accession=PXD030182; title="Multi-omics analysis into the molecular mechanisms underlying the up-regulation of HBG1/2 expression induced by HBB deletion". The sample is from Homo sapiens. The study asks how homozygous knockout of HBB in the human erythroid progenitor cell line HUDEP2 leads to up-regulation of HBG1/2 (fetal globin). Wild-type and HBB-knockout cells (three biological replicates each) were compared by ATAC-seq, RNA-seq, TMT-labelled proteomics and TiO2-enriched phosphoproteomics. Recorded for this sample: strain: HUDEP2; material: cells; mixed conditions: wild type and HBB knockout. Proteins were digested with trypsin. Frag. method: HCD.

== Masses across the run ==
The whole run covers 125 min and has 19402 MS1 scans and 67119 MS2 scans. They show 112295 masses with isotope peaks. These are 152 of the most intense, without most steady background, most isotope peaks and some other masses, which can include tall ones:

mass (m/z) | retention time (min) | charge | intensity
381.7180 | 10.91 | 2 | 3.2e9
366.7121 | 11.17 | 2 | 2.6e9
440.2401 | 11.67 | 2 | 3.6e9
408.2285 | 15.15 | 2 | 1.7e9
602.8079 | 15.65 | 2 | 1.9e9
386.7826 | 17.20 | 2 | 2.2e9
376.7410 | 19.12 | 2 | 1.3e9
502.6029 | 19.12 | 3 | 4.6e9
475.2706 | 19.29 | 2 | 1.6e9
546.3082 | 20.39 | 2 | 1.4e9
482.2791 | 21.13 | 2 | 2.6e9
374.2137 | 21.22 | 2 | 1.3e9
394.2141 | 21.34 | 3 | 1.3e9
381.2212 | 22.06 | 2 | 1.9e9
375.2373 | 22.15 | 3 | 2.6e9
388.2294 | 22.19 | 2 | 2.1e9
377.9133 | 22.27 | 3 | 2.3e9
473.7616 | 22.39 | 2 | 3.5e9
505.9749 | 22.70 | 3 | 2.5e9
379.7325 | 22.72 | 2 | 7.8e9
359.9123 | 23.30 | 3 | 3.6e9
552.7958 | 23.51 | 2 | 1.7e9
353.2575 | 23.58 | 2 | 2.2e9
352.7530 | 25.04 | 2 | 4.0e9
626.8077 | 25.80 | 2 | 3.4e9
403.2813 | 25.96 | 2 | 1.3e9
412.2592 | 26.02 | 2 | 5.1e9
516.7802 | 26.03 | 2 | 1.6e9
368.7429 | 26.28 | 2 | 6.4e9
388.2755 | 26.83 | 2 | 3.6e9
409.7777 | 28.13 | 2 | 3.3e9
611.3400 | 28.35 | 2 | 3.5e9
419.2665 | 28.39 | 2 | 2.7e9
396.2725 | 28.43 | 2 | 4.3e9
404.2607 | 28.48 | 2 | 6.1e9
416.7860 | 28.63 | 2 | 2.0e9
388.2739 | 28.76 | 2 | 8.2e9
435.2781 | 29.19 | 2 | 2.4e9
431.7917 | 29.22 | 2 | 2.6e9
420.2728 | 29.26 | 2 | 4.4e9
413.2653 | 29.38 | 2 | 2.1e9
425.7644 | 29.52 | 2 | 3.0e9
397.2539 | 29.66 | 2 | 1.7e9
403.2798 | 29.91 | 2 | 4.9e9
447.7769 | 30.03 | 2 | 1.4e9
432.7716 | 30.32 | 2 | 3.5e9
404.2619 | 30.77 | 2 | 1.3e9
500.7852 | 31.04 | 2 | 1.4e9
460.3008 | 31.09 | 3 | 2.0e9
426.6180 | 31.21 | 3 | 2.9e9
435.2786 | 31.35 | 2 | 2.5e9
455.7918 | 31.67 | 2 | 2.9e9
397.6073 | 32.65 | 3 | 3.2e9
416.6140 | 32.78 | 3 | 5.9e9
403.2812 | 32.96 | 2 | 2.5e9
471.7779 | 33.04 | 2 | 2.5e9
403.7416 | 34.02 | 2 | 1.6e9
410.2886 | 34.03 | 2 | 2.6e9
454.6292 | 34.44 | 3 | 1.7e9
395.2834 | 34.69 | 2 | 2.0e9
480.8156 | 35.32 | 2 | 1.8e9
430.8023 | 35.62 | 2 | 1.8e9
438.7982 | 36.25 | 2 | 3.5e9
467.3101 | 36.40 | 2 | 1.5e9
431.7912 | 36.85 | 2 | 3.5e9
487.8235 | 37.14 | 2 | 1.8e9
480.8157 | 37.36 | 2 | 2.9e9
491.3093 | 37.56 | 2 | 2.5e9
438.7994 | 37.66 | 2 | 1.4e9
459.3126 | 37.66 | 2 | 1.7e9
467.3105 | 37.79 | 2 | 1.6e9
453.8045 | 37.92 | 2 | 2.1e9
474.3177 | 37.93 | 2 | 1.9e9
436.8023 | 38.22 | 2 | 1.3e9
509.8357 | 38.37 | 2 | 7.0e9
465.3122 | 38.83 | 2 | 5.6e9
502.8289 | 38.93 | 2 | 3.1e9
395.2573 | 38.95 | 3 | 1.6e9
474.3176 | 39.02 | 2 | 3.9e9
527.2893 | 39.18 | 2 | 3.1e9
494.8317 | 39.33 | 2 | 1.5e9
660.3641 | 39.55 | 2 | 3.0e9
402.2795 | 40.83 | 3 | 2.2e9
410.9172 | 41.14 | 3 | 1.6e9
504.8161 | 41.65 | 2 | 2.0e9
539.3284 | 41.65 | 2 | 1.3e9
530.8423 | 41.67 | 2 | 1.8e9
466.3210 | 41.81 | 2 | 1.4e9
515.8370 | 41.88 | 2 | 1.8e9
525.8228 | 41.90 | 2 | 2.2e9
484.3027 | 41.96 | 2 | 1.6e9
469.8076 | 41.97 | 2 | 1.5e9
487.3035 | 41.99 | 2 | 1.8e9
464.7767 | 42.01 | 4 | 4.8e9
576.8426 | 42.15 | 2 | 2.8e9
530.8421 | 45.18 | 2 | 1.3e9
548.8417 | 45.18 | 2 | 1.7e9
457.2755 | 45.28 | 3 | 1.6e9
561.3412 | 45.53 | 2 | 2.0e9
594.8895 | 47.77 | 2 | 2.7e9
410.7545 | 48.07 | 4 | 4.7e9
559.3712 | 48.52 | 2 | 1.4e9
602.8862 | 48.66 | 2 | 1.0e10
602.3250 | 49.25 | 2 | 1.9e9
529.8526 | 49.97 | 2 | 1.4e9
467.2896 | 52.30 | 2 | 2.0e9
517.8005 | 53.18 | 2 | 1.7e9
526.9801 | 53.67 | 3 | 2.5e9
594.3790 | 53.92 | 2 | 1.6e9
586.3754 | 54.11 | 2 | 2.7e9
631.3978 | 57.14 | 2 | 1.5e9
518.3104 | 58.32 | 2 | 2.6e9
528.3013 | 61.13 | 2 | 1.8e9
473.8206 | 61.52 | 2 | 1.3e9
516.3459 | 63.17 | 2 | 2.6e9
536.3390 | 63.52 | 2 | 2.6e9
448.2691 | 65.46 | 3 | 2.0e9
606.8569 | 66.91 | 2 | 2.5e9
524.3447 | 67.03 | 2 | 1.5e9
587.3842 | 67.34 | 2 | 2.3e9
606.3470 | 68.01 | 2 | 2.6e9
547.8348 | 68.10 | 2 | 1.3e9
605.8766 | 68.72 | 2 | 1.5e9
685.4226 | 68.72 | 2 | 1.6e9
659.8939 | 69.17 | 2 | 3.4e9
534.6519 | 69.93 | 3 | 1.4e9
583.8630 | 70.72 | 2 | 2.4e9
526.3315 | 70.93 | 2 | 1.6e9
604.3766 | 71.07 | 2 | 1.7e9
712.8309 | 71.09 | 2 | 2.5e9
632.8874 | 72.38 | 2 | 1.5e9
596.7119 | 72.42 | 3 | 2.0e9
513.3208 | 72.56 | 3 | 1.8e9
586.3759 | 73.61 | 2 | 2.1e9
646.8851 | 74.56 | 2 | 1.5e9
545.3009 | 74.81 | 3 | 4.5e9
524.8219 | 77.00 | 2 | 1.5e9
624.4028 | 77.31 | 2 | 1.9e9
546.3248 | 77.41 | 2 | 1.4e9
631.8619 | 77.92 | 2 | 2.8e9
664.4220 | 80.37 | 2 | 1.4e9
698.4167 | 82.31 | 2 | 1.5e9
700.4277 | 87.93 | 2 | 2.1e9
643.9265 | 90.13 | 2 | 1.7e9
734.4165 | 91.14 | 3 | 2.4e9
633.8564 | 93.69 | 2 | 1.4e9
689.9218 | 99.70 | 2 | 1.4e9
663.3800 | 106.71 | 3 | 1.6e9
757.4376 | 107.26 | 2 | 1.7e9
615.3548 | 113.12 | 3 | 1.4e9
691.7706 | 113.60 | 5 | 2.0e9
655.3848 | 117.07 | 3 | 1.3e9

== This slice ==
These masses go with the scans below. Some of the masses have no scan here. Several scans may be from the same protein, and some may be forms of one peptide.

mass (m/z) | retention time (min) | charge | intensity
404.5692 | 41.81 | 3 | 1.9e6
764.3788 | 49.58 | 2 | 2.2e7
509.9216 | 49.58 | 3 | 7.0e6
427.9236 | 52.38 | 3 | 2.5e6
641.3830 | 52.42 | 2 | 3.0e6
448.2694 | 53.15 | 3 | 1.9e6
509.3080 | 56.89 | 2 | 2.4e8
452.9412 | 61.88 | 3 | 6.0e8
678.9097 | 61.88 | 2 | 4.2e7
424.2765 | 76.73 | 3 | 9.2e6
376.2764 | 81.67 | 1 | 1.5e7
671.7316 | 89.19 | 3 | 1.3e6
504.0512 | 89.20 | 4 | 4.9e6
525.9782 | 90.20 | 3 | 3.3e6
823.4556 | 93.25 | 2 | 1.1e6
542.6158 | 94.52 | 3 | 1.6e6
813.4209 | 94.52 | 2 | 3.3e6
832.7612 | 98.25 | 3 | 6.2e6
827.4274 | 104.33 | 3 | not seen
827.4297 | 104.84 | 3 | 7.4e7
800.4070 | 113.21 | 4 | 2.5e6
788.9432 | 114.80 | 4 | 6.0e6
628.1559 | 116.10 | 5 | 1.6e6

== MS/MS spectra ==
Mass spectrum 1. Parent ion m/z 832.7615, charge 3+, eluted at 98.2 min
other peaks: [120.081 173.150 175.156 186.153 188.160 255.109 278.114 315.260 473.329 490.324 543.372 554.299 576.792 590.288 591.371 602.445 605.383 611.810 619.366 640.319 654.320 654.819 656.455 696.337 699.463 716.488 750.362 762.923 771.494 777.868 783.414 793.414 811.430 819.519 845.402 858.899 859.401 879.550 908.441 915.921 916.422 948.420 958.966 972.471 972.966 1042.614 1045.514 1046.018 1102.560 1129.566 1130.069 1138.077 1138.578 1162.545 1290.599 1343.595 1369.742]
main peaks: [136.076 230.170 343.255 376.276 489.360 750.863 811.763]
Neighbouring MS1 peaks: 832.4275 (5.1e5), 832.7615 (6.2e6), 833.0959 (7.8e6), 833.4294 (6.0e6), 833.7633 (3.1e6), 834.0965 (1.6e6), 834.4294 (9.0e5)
Explained peaks: 230.17 -> intact tag, 376.28 -> y1, 136.08 -> immonium Y, 489.36 -> y2, 343.26 -> b1, 908.44 -> b5, 619.37 -> b3, 315.26 -> a1, 716.49 -> y4, 602.45 -> y3, 811.43 -> precursor-CH4SO+++, 490.32 -> b2, 590.29 -> b7++, 879.55 -> y5, 1162.55 -> b7-NH3, 1042.61 -> y6, 793.41 -> b4, 654.82 -> b8++ M+1, 120.08 -> immonium F, 591.37 -> a3, 654.32 -> b8++, 1290.60 -> b8-NH3, 699.46 -> y4-NH3
Shortlist:
1. [+229.1629]-LFEC[+71.0371]DRDQM[+15.9949]YYNLLK[+229.1629], probability 90%
Protein: Leucine-rich PPR motif-containing protein, mitochondrial (LRPPRC, P42704)

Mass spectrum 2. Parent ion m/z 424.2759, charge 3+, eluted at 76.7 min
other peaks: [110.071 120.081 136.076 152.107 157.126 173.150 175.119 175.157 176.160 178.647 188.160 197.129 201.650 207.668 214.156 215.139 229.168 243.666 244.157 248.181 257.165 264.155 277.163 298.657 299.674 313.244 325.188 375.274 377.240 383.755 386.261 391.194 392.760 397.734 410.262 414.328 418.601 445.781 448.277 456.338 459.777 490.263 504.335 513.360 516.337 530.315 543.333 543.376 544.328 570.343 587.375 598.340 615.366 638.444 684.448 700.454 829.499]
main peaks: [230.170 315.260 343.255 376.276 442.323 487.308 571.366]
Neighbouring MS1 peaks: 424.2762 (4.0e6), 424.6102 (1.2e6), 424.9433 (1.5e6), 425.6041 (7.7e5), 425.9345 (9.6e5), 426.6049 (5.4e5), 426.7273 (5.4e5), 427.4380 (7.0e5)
Explained peaks: 230.17 -> intact tag, 343.26 -> b1, 442.32 -> b2, 571.37 -> b3, 376.28 -> y1, 487.31 -> y2-NH3, 315.26 -> a1, 543.38 -> a3, 504.34 -> y2, 414.33 -> a2, 570.34 -> y3-NH3, 197.13 -> LT(-18.01) internal, 244.16 -> y2-NH3++, 418.60 -> precursor-NH3+++, 325.19 -> LT(-18.01)Q internal, 700.45 -> y4, 587.38 -> y3, 684.45 -> b4, 829.50 -> y5
Shortlist:
1. (+229.16)-LVELT(-18.01)QK(+229.16), probability 90%
Protein: Leucine-rich PPR motif-containing protein, mitochondrial (LRPPRC, P42704) (or a close relative)

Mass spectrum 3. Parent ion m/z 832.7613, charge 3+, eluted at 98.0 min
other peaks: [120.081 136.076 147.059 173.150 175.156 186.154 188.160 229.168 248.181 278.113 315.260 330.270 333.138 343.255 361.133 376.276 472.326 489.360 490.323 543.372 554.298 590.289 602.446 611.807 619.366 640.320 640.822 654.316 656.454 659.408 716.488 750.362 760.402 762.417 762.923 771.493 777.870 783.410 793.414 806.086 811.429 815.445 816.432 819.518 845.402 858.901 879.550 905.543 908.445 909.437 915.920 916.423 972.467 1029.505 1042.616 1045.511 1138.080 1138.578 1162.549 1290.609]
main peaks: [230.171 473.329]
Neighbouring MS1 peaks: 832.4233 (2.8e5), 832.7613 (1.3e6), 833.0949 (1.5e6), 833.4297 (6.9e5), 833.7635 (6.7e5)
Same precursor as scan 1 and at about the same time. Shared peaks include scan 1's b7++, b8++, y1, y2, y3, y4, y5 and y6.
Explained peaks: 230.17 -> intact tag, 376.28 -> y1, 811.43 -> precursor-CH4SO+++, 489.36 -> y2, 136.08 -> immonium Y, 343.26 -> b1, 315.26 -> a1, 619.37 -> b3, 590.29 -> b7++, 908.45 -> b5, 602.45 -> y3, 716.49 -> y4, 490.32 -> b2, 879.55 -> y5, 1162.55 -> b7-NH3, 120.08 -> immonium F, 793.41 -> b4, 654.32 -> b8++, 1290.61 -> b8-NH3, 1042.62 -> y6
Shortlist:
1. [+229.1629]-LFEC[+71.0371]DRDQM[+15.9949]YYNLLK[+229.1629], probability 90%
Protein: Leucine-rich PPR motif-containing protein, mitochondrial (LRPPRC, P42704)

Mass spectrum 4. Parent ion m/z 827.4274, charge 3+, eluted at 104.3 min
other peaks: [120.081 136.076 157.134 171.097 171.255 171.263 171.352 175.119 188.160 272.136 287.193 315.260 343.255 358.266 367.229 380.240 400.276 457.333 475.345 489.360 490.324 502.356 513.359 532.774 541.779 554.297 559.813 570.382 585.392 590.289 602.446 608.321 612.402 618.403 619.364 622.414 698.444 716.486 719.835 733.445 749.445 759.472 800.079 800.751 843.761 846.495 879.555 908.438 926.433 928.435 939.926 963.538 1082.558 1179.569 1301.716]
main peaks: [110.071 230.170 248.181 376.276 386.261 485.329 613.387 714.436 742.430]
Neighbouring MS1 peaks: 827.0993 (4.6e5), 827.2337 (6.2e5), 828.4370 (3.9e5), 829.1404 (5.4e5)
Relative to scan 3, the neutral mass is about 16.00 Da lighter. Shared peaks include scan 3's b3, b5, b7++, y1, y2, y3, y4 and y5.
Explained peaks: 230.17 -> intact tag, 376.28 -> y1, 590.29 -> b7++, 489.36 -> y2, 136.08 -> immonium Y, 358.27 -> y1-H2O, 908.44 -> b5, 343.26 -> b1, 1301.72 -> y8, 120.08 -> immonium F, 315.26 -> a1, 879.56 -> y5, 619.36 -> b3, 939.93 -> b12++, 602.45 -> y3, 716.49 -> y4, 1179.57 -> b7, 719.84 -> b9++, 532.77 -> b6++, 490.32 -> b2
Shortlist:
1. [+229.1629]-LFEC[+71.0371]DRDQMYYNLLK[+229.1629], probability 90%
Protein: Leucine-rich PPR motif-containing protein, mitochondrial (LRPPRC, P42704)

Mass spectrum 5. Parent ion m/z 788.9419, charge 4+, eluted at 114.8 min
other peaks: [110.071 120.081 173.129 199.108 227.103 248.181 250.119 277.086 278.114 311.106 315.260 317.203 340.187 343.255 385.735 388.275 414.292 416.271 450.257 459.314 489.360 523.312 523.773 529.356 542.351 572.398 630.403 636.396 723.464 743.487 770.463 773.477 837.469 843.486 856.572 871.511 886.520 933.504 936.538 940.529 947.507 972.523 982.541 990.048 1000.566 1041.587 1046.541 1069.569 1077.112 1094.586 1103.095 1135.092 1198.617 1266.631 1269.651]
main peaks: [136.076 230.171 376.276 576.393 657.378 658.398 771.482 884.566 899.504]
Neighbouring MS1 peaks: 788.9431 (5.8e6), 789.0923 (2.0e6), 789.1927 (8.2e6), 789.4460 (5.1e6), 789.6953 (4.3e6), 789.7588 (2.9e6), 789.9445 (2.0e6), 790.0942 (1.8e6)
Explained peaks: 658.40 -> b4, 771.48 -> b5, 376.28 -> y1, 136.08 -> immonium Y, 230.17 -> intact tag, 884.57 -> b6, 459.31 -> y2-CH4SO, 227.10 -> PE internal, 523.31 -> y2, 529.36 -> b3, 1103.10 -> y15-CH4SO++, 416.27 -> b2, 199.11 -> PE-CO internal, 773.48 -> y5-CH4SO, 572.40 -> y3-CH4SO, 743.49 -> a5, 630.40 -> a4, 317.20 -> b1, 250.12 -> YN-CO internal, 278.11 -> YN internal, 636.40 -> y3, 837.47 -> y5, 340.19 -> IPE internal, 936.54 -> y6-CH4SO, 1041.59 -> b14++, 1135.09 -> y15++, 856.57 -> a6, 940.53 -> PELNEK(+229.16) internal, 388.28 -> a2, 1077.11 -> b15++
Shortlist:
1. (+229.16)-SVLELIPELNEK(+229.16)EEAYNSLM(+15.99)K(+229.16), probability 99%
Protein: Leucine-rich PPR motif-containing protein, mitochondrial (LRPPRC, P42704)

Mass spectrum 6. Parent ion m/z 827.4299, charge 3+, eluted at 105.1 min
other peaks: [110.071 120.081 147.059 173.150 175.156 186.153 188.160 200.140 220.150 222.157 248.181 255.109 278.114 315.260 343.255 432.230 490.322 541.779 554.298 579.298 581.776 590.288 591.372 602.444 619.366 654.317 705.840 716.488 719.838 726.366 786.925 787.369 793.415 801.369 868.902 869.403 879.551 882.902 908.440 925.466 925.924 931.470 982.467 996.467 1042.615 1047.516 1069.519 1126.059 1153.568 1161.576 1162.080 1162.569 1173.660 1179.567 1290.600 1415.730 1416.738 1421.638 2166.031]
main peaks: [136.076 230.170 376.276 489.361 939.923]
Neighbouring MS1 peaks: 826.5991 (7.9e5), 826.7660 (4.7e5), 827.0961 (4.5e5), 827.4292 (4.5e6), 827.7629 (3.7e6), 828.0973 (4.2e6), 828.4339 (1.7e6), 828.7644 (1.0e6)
Same precursor as scan 4. Shared peaks include that scan's b7++, b9++, b12++, y1, y2, y3, y4 and y5.
Explained peaks: 230.17 -> intact tag, 376.28 -> y1, 136.08 -> immonium Y, 489.36 -> y2, 939.92 -> b12++, 343.26 -> b1, 908.44 -> b5, 619.37 -> b3, 315.26 -> a1, 716.49 -> y4, 879.55 -> y5, 602.44 -> y3, 590.29 -> b7++, 490.32 -> b2, 786.93 -> y10++, 801.37 -> b10++, 1290.60 -> b8-NH3, 882.90 -> b11++, 996.47 -> b13++, 1042.62 -> y6, 793.42 -> b4, 719.84 -> b9++, 654.32 -> b8++, 278.11 -> YN internal, 1069.52 -> y14++, 1179.57 -> b7, 1047.52 -> b6-NH3, 1421.64 -> b9-NH3, 120.08 -> immonium F, 1416.74 -> y9, 591.37 -> a3, 581.78 -> b7-NH3++, 1173.66 -> y7, 931.47 -> y12++
Shortlist:
1. [+229.1629]-LFEC[+71.0371]DRDQMYYNLLK[+229.1629], probability 90%
Protein: Leucine-rich PPR motif-containing protein, mitochondrial (LRPPRC, P42704)

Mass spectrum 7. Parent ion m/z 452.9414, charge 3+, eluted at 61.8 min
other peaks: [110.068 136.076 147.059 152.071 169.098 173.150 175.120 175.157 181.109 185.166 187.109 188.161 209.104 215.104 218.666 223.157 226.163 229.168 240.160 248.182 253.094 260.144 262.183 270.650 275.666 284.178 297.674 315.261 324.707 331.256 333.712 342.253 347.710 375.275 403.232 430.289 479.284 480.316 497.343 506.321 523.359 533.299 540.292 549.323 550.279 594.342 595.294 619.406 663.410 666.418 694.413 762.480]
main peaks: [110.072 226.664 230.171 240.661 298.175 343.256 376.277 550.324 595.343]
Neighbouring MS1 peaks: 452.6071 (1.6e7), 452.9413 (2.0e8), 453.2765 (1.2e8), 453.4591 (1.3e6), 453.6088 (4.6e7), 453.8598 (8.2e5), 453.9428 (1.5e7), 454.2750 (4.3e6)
Explained peaks: 298.18 -> b3++, 240.66 -> b2++, 110.07 -> immonium H, 550.32 -> y2, 595.34 -> b3, 343.26 -> b1, 230.17 -> intact tag, 376.28 -> y1, 480.32 -> b2, 315.26 -> a1, 663.41 -> y3, 187.11 -> DV-CO internal, 253.09 -> HD internal, 694.41 -> b4, 347.71 -> b4++, 275.67 -> y2++, 533.30 -> y2-NH3, 666.42 -> a4, 762.48 -> y4, 215.10 -> DV internal
Shortlist:
1. [+229.1629]-IHDVLC[+71.0371]K[+229.1629], probability 90%
Protein: Leucine-rich PPR motif-containing protein, mitochondrial (LRPPRC, P42704)

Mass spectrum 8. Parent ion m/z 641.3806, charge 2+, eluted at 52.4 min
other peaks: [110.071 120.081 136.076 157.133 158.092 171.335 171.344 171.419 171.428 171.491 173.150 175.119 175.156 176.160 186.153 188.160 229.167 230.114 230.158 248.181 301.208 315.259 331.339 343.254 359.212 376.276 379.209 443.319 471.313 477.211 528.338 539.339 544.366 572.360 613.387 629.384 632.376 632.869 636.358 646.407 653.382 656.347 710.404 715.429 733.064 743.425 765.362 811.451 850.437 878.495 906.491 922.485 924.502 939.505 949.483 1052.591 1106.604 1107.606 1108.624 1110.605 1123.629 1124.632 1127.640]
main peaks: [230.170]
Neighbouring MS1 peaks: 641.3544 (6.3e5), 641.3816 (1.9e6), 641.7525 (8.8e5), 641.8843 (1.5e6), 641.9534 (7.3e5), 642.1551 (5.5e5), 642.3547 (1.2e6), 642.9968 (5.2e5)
Explained peaks: 230.17 -> intact tag, 343.25 -> b1, 376.28 -> y1, 315.26 -> a1, 811.45 -> y5, 471.31 -> b2, 710.40 -> y4, 939.51 -> y6, 539.34 -> y2, 743.43 -> b5, 922.49 -> y6-NH3, 572.36 -> b3, 878.50 -> a6, 715.43 -> a5, 544.37 -> a3, 629.38 -> b4, 632.38 -> precursor-H2O++, 653.38 -> y3, 443.32 -> a2, 136.08 -> immonium Y, 632.87 -> precursor-NH3++, 906.49 -> b6, 636.36 -> y3-NH3
Shortlist:
1. (+229.16)-LQTGNYK(+229.16), probability 99%
Protein: Leucine-rich PPR motif-containing protein, mitochondrial (LRPPRC, P42704)

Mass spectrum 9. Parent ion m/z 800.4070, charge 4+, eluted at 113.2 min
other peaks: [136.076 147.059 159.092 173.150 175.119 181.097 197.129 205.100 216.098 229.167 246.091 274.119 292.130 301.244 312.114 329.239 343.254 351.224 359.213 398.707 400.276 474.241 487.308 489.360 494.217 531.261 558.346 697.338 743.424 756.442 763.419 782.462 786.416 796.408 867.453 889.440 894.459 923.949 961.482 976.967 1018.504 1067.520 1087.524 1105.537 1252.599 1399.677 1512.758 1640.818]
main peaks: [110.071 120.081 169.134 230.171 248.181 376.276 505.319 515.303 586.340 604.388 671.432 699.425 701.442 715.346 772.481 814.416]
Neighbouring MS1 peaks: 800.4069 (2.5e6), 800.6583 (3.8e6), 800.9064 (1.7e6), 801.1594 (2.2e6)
Explained peaks: 120.08 -> immonium F, 230.17 -> intact tag, 701.44 -> y4, 505.32 -> y2, 376.28 -> y1, 110.07 -> immonium H, 814.42 -> b6, 604.39 -> y3, 169.13 -> PV-CO internal, 715.35 -> b5, 474.24 -> b2, 351.22 -> y4++, 697.34 -> b5-H2O, 197.13 -> PV internal, 531.26 -> b3, 961.48 -> b7, 216.10 -> NT internal, 274.12 -> FGS-H2O internal, 1640.82 -> b13, 1105.54 -> b9, 1087.52 -> b9-H2O, 786.42 -> a6, 487.31 -> y2-H2O, 359.21 -> b1, 1399.68 -> b11, 1252.60 -> b10, 796.41 -> b6-H2O, 312.11 -> HC[+71.0371] internal, 1067.52 -> b17-H2O++, 1512.76 -> b12, 292.13 -> FGS internal, 889.44 -> b14++, 1018.50 -> b8, 246.09 -> MN internal
Shortlist:
1. [+229.1629]-EDGPSVFGSFFLQHC[+71.0371]VTMNTPVEK[+229.1629], probability 90%
Protein: Leucine-rich PPR motif-containing protein, mitochondrial (LRPPRC, P42704)

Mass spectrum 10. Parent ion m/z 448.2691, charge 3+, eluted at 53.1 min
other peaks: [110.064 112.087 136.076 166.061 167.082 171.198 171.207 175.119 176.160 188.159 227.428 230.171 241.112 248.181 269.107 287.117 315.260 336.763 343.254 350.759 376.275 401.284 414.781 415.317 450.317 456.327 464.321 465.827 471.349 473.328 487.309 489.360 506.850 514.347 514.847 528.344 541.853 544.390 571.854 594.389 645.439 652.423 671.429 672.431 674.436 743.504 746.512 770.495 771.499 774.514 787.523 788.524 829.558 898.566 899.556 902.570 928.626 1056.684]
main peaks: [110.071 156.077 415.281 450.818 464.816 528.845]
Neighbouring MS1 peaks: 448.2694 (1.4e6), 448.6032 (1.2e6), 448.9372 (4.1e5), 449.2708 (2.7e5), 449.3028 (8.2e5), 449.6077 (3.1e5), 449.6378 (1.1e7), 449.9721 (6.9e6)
Explained peaks: 110.07 -> immonium H, 156.08 -> y1, 415.28 -> b3++, 464.82 -> b4++, 528.85 -> b5++, 230.17 -> intact tag, 350.76 -> b2++, 287.12 -> y2, 343.25 -> b1, 829.56 -> b3, 269.11 -> y2-H2O, 315.26 -> a1, 1056.68 -> b5, 487.31 -> K(+229.16)E internal, 928.63 -> b4
Shortlist:
1. (+229.16)-LK(+229.16)EVQMH, probability 95%
Protein: Leucine-rich PPR motif-containing protein, mitochondrial (LRPPRC, P42704)

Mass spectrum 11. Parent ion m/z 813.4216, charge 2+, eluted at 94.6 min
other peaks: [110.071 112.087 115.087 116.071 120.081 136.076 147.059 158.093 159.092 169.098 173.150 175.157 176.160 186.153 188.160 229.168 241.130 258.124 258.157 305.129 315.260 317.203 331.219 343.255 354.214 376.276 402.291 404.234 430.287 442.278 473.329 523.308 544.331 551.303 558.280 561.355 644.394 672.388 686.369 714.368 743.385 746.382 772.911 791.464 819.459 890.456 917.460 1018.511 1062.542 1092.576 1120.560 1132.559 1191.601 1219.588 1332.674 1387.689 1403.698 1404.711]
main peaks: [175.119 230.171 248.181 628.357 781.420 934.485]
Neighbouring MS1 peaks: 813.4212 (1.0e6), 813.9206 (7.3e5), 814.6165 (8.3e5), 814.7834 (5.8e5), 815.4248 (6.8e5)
Explained peaks: 230.17 -> intact tag, 628.36 -> y5-CH4SO, 934.49 -> b6, 175.12 -> y1, 781.42 -> precursor-CH4SO++, 343.26 -> b1, 159.09 -> immonium W, 315.26 -> a1, 1219.59 -> y10-CH4SO, 120.08 -> immonium F, 1191.60 -> b8, 672.39 -> b4, 544.33 -> b3, 1120.56 -> b7, 819.46 -> b5, 158.09 -> y1-NH3, 791.46 -> a5, 430.29 -> b2, 1092.58 -> a7, 644.39 -> a4, 917.46 -> b6-NH3, 112.09 -> immonium R-NH3, 1132.56 -> y9-CH4SO, 1018.51 -> y8-CH4SO, 743.39 -> y6-CH4SO, 890.46 -> y7-CH4SO, 305.13 -> y2-NH3, 258.16 -> y2-CH4SO, 442.28 -> y4-CH4SO, 402.29 -> a2
Shortlist:
1. (+229.16)-ISNQFDWALM(+15.99)R, probability 99%
Protein: Leucine-rich PPR motif-containing protein, mitochondrial (LRPPRC, P42704)

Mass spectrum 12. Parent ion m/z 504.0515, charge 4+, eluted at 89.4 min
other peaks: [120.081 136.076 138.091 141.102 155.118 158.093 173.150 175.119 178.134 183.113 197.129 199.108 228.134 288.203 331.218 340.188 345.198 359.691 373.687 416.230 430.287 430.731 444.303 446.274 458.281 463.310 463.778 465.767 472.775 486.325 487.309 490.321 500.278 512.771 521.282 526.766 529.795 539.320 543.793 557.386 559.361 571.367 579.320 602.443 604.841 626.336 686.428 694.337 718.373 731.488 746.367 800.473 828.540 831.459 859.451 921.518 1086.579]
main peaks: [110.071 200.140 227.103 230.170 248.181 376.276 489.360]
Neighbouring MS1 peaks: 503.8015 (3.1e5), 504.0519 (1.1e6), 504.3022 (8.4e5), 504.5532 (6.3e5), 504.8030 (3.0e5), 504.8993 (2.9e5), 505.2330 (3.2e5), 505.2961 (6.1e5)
Explained peaks: 376.28 -> y1, 230.17 -> intact tag, 110.07 -> immonium H, 489.36 -> y2, 602.44 -> y3, 828.54 -> y5, 136.08 -> immonium Y, 340.19 -> PEL internal, 543.79 -> b7++, 1086.58 -> b7, 731.49 -> y4
Shortlist:
1. (+229.16)-NLLESYHVPELIK(+229.16), probability 99%
Protein: Leucine-rich PPR motif-containing protein, mitochondrial (LRPPRC, P42704)

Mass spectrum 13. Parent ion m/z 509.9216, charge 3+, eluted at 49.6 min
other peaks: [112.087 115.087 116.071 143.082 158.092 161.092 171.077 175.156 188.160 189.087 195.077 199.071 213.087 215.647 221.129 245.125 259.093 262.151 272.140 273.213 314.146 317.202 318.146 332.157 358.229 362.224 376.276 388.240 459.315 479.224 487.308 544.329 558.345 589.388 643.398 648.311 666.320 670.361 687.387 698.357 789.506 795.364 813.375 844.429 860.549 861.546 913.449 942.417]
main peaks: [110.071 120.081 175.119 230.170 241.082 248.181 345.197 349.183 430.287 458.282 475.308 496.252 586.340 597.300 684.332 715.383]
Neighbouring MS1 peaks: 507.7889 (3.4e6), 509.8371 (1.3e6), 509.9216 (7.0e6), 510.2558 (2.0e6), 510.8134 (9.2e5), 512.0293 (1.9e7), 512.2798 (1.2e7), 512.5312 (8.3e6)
Explained peaks: 345.20 -> b1, 458.28 -> b2, 586.34 -> b3, 120.08 -> immonium F, 230.17 -> intact tag, 496.25 -> y4, 684.33 -> y6, 349.18 -> y3, 715.38 -> b4, 430.29 -> a2, 175.12 -> y1, 241.08 -> EE-H2O internal, 597.30 -> y5, 687.39 -> a4, 158.09 -> y1-NH3, 245.13 -> y2-NH3, 558.35 -> a3, 332.16 -> y3-NH3, 813.38 -> y7, 262.15 -> y2, 698.36 -> b4-NH3, 317.20 -> a1, 844.43 -> b5, 795.36 -> y7-H2O, 189.09 -> ST internal, 259.09 -> EE internal, 112.09 -> immonium R-NH3, 942.42 -> y8, 171.08 -> ST-H2O internal, 479.22 -> y4-NH3, 666.32 -> y6-H2O, 161.09 -> ST-CO internal, 913.45 -> b6-H2O
Shortlist:
1. (+229.16)-DIQEESTFSSR, probability 99%
Protein: Leucine-rich PPR motif-containing protein, mitochondrial (LRPPRC, P42704)

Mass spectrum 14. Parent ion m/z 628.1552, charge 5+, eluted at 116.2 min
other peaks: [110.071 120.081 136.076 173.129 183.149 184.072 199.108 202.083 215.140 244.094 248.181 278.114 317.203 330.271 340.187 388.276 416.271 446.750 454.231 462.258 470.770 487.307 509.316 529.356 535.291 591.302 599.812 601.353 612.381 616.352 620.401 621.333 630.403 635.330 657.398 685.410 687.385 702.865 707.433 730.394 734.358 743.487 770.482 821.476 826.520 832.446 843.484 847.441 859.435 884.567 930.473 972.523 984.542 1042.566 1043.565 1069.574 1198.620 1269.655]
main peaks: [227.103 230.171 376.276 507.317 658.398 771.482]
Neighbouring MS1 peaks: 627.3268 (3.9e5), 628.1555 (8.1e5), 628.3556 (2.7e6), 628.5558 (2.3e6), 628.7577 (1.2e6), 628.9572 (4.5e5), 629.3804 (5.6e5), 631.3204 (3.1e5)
Compared with scan 5, the neutral mass is about 16.00 Da lighter. The peaks in common include that scan's b1, b2, b3, b4, b5, b6 and y1. Moved by the same mass: scan 5's y2 to 507.32, y3 to 620.40, y5 to 821.48.
Explained peaks: 658.40 -> b4, 507.32 -> y2, 771.48 -> b5, 376.28 -> y1, 227.10 -> PE internal, 230.17 -> intact tag, 136.08 -> immonium Y, 529.36 -> b3, 199.11 -> PE-CO internal, 416.27 -> b2, 620.40 -> y3, 707.43 -> y4, 884.57 -> b6, 821.48 -> y5, 630.40 -> a4, 340.19 -> IPE internal, 743.49 -> a5, 317.20 -> b1, 984.54 -> y6, 616.35 -> EK(+229.16)E internal, 388.28 -> a2, 202.08 -> NS internal, 487.31 -> EK(+229.16) internal, 278.11 -> YN internal, 454.23 -> PELN internal, 730.39 -> NEK(+229.16)E internal, 601.35 -> NEK(+229.16) internal, 1069.57 -> y14-H2O++, 184.07 -> NS-H2O internal, 687.39 -> K(+229.16)EEA internal, 244.09 -> NE internal
Shortlist:
1. (+229.16)-SVLELIPELNEK(+229.16)EEAYNSLMK(+229.16), probability 99%
Protein: Leucine-rich PPR motif-containing protein, mitochondrial (LRPPRC, P42704)

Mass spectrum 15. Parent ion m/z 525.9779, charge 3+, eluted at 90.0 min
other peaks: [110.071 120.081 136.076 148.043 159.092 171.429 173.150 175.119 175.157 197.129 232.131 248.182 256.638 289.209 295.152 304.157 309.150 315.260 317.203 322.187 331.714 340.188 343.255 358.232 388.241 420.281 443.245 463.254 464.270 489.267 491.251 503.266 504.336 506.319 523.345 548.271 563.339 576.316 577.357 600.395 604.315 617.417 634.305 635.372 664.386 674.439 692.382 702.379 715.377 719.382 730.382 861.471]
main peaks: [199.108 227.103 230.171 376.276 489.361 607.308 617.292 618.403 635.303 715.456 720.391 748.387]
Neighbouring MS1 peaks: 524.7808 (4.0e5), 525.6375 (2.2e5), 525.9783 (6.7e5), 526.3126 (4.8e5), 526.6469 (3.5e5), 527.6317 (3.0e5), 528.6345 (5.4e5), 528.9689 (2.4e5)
Explained peaks: 635.30 -> b4, 376.28 -> y1, 489.36 -> y2, 715.46 -> y4, 230.17 -> intact tag, 748.39 -> b5, 720.39 -> a5, 618.40 -> y3, 607.31 -> a4, 617.29 -> b4-H2O, 199.11 -> PE-CO internal, 227.10 -> PE internal, 548.27 -> b3, 358.23 -> y4++, 317.20 -> b1, 730.38 -> b5-H2O, 861.47 -> b6, 600.40 -> y3-H2O, 491.25 -> b2, 506.32 -> y7-NH3++, 340.19 -> LPE internal, 289.21 -> a1, 463.25 -> a2
Shortlist:
1. [+229.1629]-SC[+71.0371]GSLLPELK[+229.1629], probability 90%
Protein: Leucine-rich PPR motif-containing protein, mitochondrial (LRPPRC, P42704)

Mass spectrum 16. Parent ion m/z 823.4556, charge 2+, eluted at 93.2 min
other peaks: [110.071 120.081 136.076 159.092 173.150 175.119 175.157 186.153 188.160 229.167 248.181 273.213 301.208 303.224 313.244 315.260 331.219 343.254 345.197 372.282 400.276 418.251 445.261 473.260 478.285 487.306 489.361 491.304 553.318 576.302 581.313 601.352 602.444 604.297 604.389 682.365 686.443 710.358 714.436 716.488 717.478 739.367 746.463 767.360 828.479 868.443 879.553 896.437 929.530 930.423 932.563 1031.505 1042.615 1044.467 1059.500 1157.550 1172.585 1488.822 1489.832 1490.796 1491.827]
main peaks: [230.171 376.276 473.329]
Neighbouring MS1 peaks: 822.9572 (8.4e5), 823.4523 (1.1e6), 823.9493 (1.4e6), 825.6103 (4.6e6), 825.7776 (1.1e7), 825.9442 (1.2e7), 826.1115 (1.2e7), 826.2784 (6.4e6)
Against scan 4, this peptide measures about 834.36 Da lighter. Recurring here: scan 4's y1, y2, y3, y4 and y5. Shifted by that mass: scan 4's b7 to 345.20 (b1 here).
Explained peaks: 230.17 -> intact tag, 376.28 -> y1, 136.08 -> immonium Y, 345.20 -> b1, 473.26 -> b2, 604.30 -> b3, 767.36 -> b4, 1044.47 -> b6, 489.36 -> y2, 1157.55 -> b7, 930.42 -> b5, 1042.62 -> y6, 716.49 -> y4, 576.30 -> a3, 739.37 -> a4, 445.26 -> a2, 879.55 -> y5, 602.44 -> y3
Shortlist:
1. (+229.16)-DQMYYNLLK(+229.16), probability 99%
Protein: Leucine-rich PPR motif-containing protein, mitochondrial (LRPPRC, P42704)

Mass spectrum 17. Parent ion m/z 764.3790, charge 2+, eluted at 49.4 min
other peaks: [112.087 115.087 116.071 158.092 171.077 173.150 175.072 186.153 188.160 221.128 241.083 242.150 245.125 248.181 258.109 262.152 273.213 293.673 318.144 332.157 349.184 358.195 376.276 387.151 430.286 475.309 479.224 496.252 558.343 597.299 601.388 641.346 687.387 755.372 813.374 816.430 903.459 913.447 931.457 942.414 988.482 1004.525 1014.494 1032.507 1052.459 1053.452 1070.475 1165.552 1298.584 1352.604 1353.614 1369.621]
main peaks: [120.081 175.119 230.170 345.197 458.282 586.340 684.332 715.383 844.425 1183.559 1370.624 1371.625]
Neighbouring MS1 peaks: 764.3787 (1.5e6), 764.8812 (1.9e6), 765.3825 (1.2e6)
The same neutral mass as scan 13, at another charge and at about the same time. Shared peaks include scan 13's y1, y2, y3, y4, y5, y6, y7 and y8.
Explained peaks: 345.20 -> b1, 230.17 -> intact tag, 175.12 -> y1, 120.08 -> immonium F, 1183.56 -> y10, 586.34 -> b3, 715.38 -> b4, 844.43 -> b5, 458.28 -> b2, 684.33 -> y6, 158.09 -> y1-NH3, 931.46 -> b6, 430.29 -> a2, 813.37 -> y7, 245.13 -> y2-NH3, 1014.49 -> b7-H2O, 1032.51 -> b7, 942.41 -> y8, 112.09 -> immonium R-NH3, 332.16 -> y3-NH3, 1070.48 -> y9, 913.45 -> b6-H2O, 755.37 -> precursor-H2O++, 816.43 -> a5, 496.25 -> y4, 262.15 -> y2, 687.39 -> a4, 1053.45 -> y9-NH3, 349.18 -> y3, 479.22 -> y4-NH3, 597.30 -> y5, 1165.55 -> y10-H2O, 1052.46 -> y9-H2O, 258.11 -> QE internal, 558.34 -> a3, 903.46 -> a6, 175.07 -> SS internal, 242.15 -> IQ internal, 387.15 -> QEE internal
Shortlist:
1. (+229.16)-DIQEESTFSSR, probability 99%
Protein: Leucine-rich PPR motif-containing protein, mitochondrial (LRPPRC, P42704)

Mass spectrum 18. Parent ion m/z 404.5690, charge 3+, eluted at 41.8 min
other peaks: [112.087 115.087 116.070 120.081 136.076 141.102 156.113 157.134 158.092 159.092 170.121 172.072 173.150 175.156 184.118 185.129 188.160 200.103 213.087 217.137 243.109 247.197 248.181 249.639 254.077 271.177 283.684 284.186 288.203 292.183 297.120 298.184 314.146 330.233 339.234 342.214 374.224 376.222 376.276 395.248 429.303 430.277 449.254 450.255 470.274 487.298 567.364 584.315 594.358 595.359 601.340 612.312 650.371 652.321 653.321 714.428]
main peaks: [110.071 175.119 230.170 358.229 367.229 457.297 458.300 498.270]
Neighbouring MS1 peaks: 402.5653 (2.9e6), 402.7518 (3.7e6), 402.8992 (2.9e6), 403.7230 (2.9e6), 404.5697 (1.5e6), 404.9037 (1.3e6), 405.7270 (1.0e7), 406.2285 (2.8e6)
Explained peaks: 110.07 -> immonium H, 367.23 -> b1, 230.17 -> intact tag, 175.12 -> y1, 498.27 -> b2, 339.23 -> a1, 158.09 -> y1-NH3, 487.30 -> y5, 601.34 -> y6, 271.18 -> y2-NH3, 584.32 -> y6-NH3, 184.12 -> b1++, 112.09 -> immonium R-NH3, 243.11 -> NGA internal, 470.27 -> a2, 288.20 -> y2, 157.13 -> AL-CO internal, 200.10 -> GAA internal, 314.15 -> NGAA internal, 714.43 -> y7, 342.21 -> y3-NH3, 430.28 -> y4, 185.13 -> AL internal, 172.07 -> NG internal, 249.64 -> b2++
Shortlist:
1. (+229.16)-HMLNGAALR, probability 99%
Protein: Leucine-rich PPR motif-containing protein, mitochondrial (LRPPRC, P42704)

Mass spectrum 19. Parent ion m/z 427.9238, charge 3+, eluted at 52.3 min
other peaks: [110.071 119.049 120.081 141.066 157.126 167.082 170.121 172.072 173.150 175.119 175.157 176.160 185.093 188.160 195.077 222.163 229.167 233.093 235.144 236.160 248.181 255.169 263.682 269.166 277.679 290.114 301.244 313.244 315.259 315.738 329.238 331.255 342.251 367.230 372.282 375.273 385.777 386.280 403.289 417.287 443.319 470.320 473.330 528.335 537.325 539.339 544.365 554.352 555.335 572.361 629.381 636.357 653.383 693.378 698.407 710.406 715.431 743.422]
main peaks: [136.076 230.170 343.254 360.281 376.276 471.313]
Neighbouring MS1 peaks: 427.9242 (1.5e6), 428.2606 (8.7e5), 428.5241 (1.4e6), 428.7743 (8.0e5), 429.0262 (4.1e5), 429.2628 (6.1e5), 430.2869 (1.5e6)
The same neutral mass as scan 8, in a different charge state and at about the same time. Shared peaks include scan 8's b2, b3, b4, b5, y1, y2, y3 and y4.
Explained peaks: 230.17 -> intact tag, 376.28 -> y1, 343.25 -> b1, 136.08 -> immonium Y, 471.31 -> b2, 539.34 -> y2, 315.26 -> a1, 636.36 -> y3-NH3, 693.38 -> y4-NH3, 629.38 -> b4, 572.36 -> b3, 743.42 -> b5, 653.38 -> y3, 443.32 -> a2, 544.37 -> a3, 715.43 -> a5, 172.07 -> GN internal, 554.35 -> b3-H2O, 555.34 -> b3-NH3, 710.41 -> y4
Shortlist:
1. (+229.16)-LQTGNYK(+229.16), probability 99%
Protein: Leucine-rich PPR motif-containing protein, mitochondrial (LRPPRC, P42704)

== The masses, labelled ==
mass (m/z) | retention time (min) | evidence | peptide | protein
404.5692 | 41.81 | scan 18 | (+229.16)-HMLNGAALR | LRPPRC
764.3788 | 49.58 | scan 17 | (+229.16)-DIQEESTFSSR | LRPPRC
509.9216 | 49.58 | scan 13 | (+229.16)-DIQEESTFSSR | LRPPRC
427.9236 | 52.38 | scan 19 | (+229.16)-LQTGNYK(+229.16) | LRPPRC
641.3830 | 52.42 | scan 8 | (+229.16)-LQTGNYK(+229.16) | LRPPRC
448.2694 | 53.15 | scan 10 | (+229.16)-LK(+229.16)EVQMH | LRPPRC
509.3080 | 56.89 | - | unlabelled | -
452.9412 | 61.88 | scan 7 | [+229.1629]-IHDVLC[+71.0371]K[+229.1629] | LRPPRC
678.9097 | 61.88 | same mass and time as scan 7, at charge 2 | [+229.1629]-IHDVLC[+71.0371]K[+229.1629] | LRPPRC
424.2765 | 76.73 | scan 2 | (+229.16)-LVELT(-18.01)QK(+229.16) | LRPPRC (or a close relative)
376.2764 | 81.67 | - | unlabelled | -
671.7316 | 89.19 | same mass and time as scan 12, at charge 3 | (+229.16)-NLLESYHVPELIK(+229.16) | LRPPRC
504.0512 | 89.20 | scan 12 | (+229.16)-NLLESYHVPELIK(+229.16) | LRPPRC
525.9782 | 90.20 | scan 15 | [+229.1629]-SC[+71.0371]GSLLPELK[+229.1629] | LRPPRC
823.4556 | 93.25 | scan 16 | (+229.16)-DQMYYNLLK(+229.16) | LRPPRC
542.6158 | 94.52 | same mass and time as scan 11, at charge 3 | (+229.16)-ISNQFDWALM(+15.99)R | LRPPRC
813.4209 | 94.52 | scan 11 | (+229.16)-ISNQFDWALM(+15.99)R | LRPPRC
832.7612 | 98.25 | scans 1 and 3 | [+229.1629]-LFEC[+71.0371]DRDQM[+15.9949]YYNLLK[+229.1629] | LRPPRC
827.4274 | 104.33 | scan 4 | [+229.1629]-LFEC[+71.0371]DRDQMYYNLLK[+229.1629] | LRPPRC
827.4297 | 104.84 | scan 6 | [+229.1629]-LFEC[+71.0371]DRDQMYYNLLK[+229.1629] | LRPPRC
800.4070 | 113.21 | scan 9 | [+229.1629]-EDGPSVFGSFFLQHC[+71.0371]VTMNTPVEK[+229.1629] | LRPPRC
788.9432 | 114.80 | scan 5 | (+229.16)-SVLELIPELNEK(+229.16)EEAYNSLM(+15.99)K(+229.16) | LRPPRC
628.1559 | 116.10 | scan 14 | (+229.16)-SVLELIPELNEK(+229.16)EEAYNSLMK(+229.16) | LRPPRC

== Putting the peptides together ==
- Scans 1, 2, 3, 4, 5, 6, 7, 8, 9, 10, 11, 12, 13, 14, 15, 16, 17, 18 and 19: 13 peptides of Leucine-rich PPR motif-containing protein, mitochondrial (LRPPRC, P42704). These scans cover residues 67-77, 79-89, 129-138, 366-389, 397-403, 628-640, 791-799, 858-864, 899-905, 942-963 and 1306-1326 of its 1394 residues. 1 of the peptides could also come from a close relative.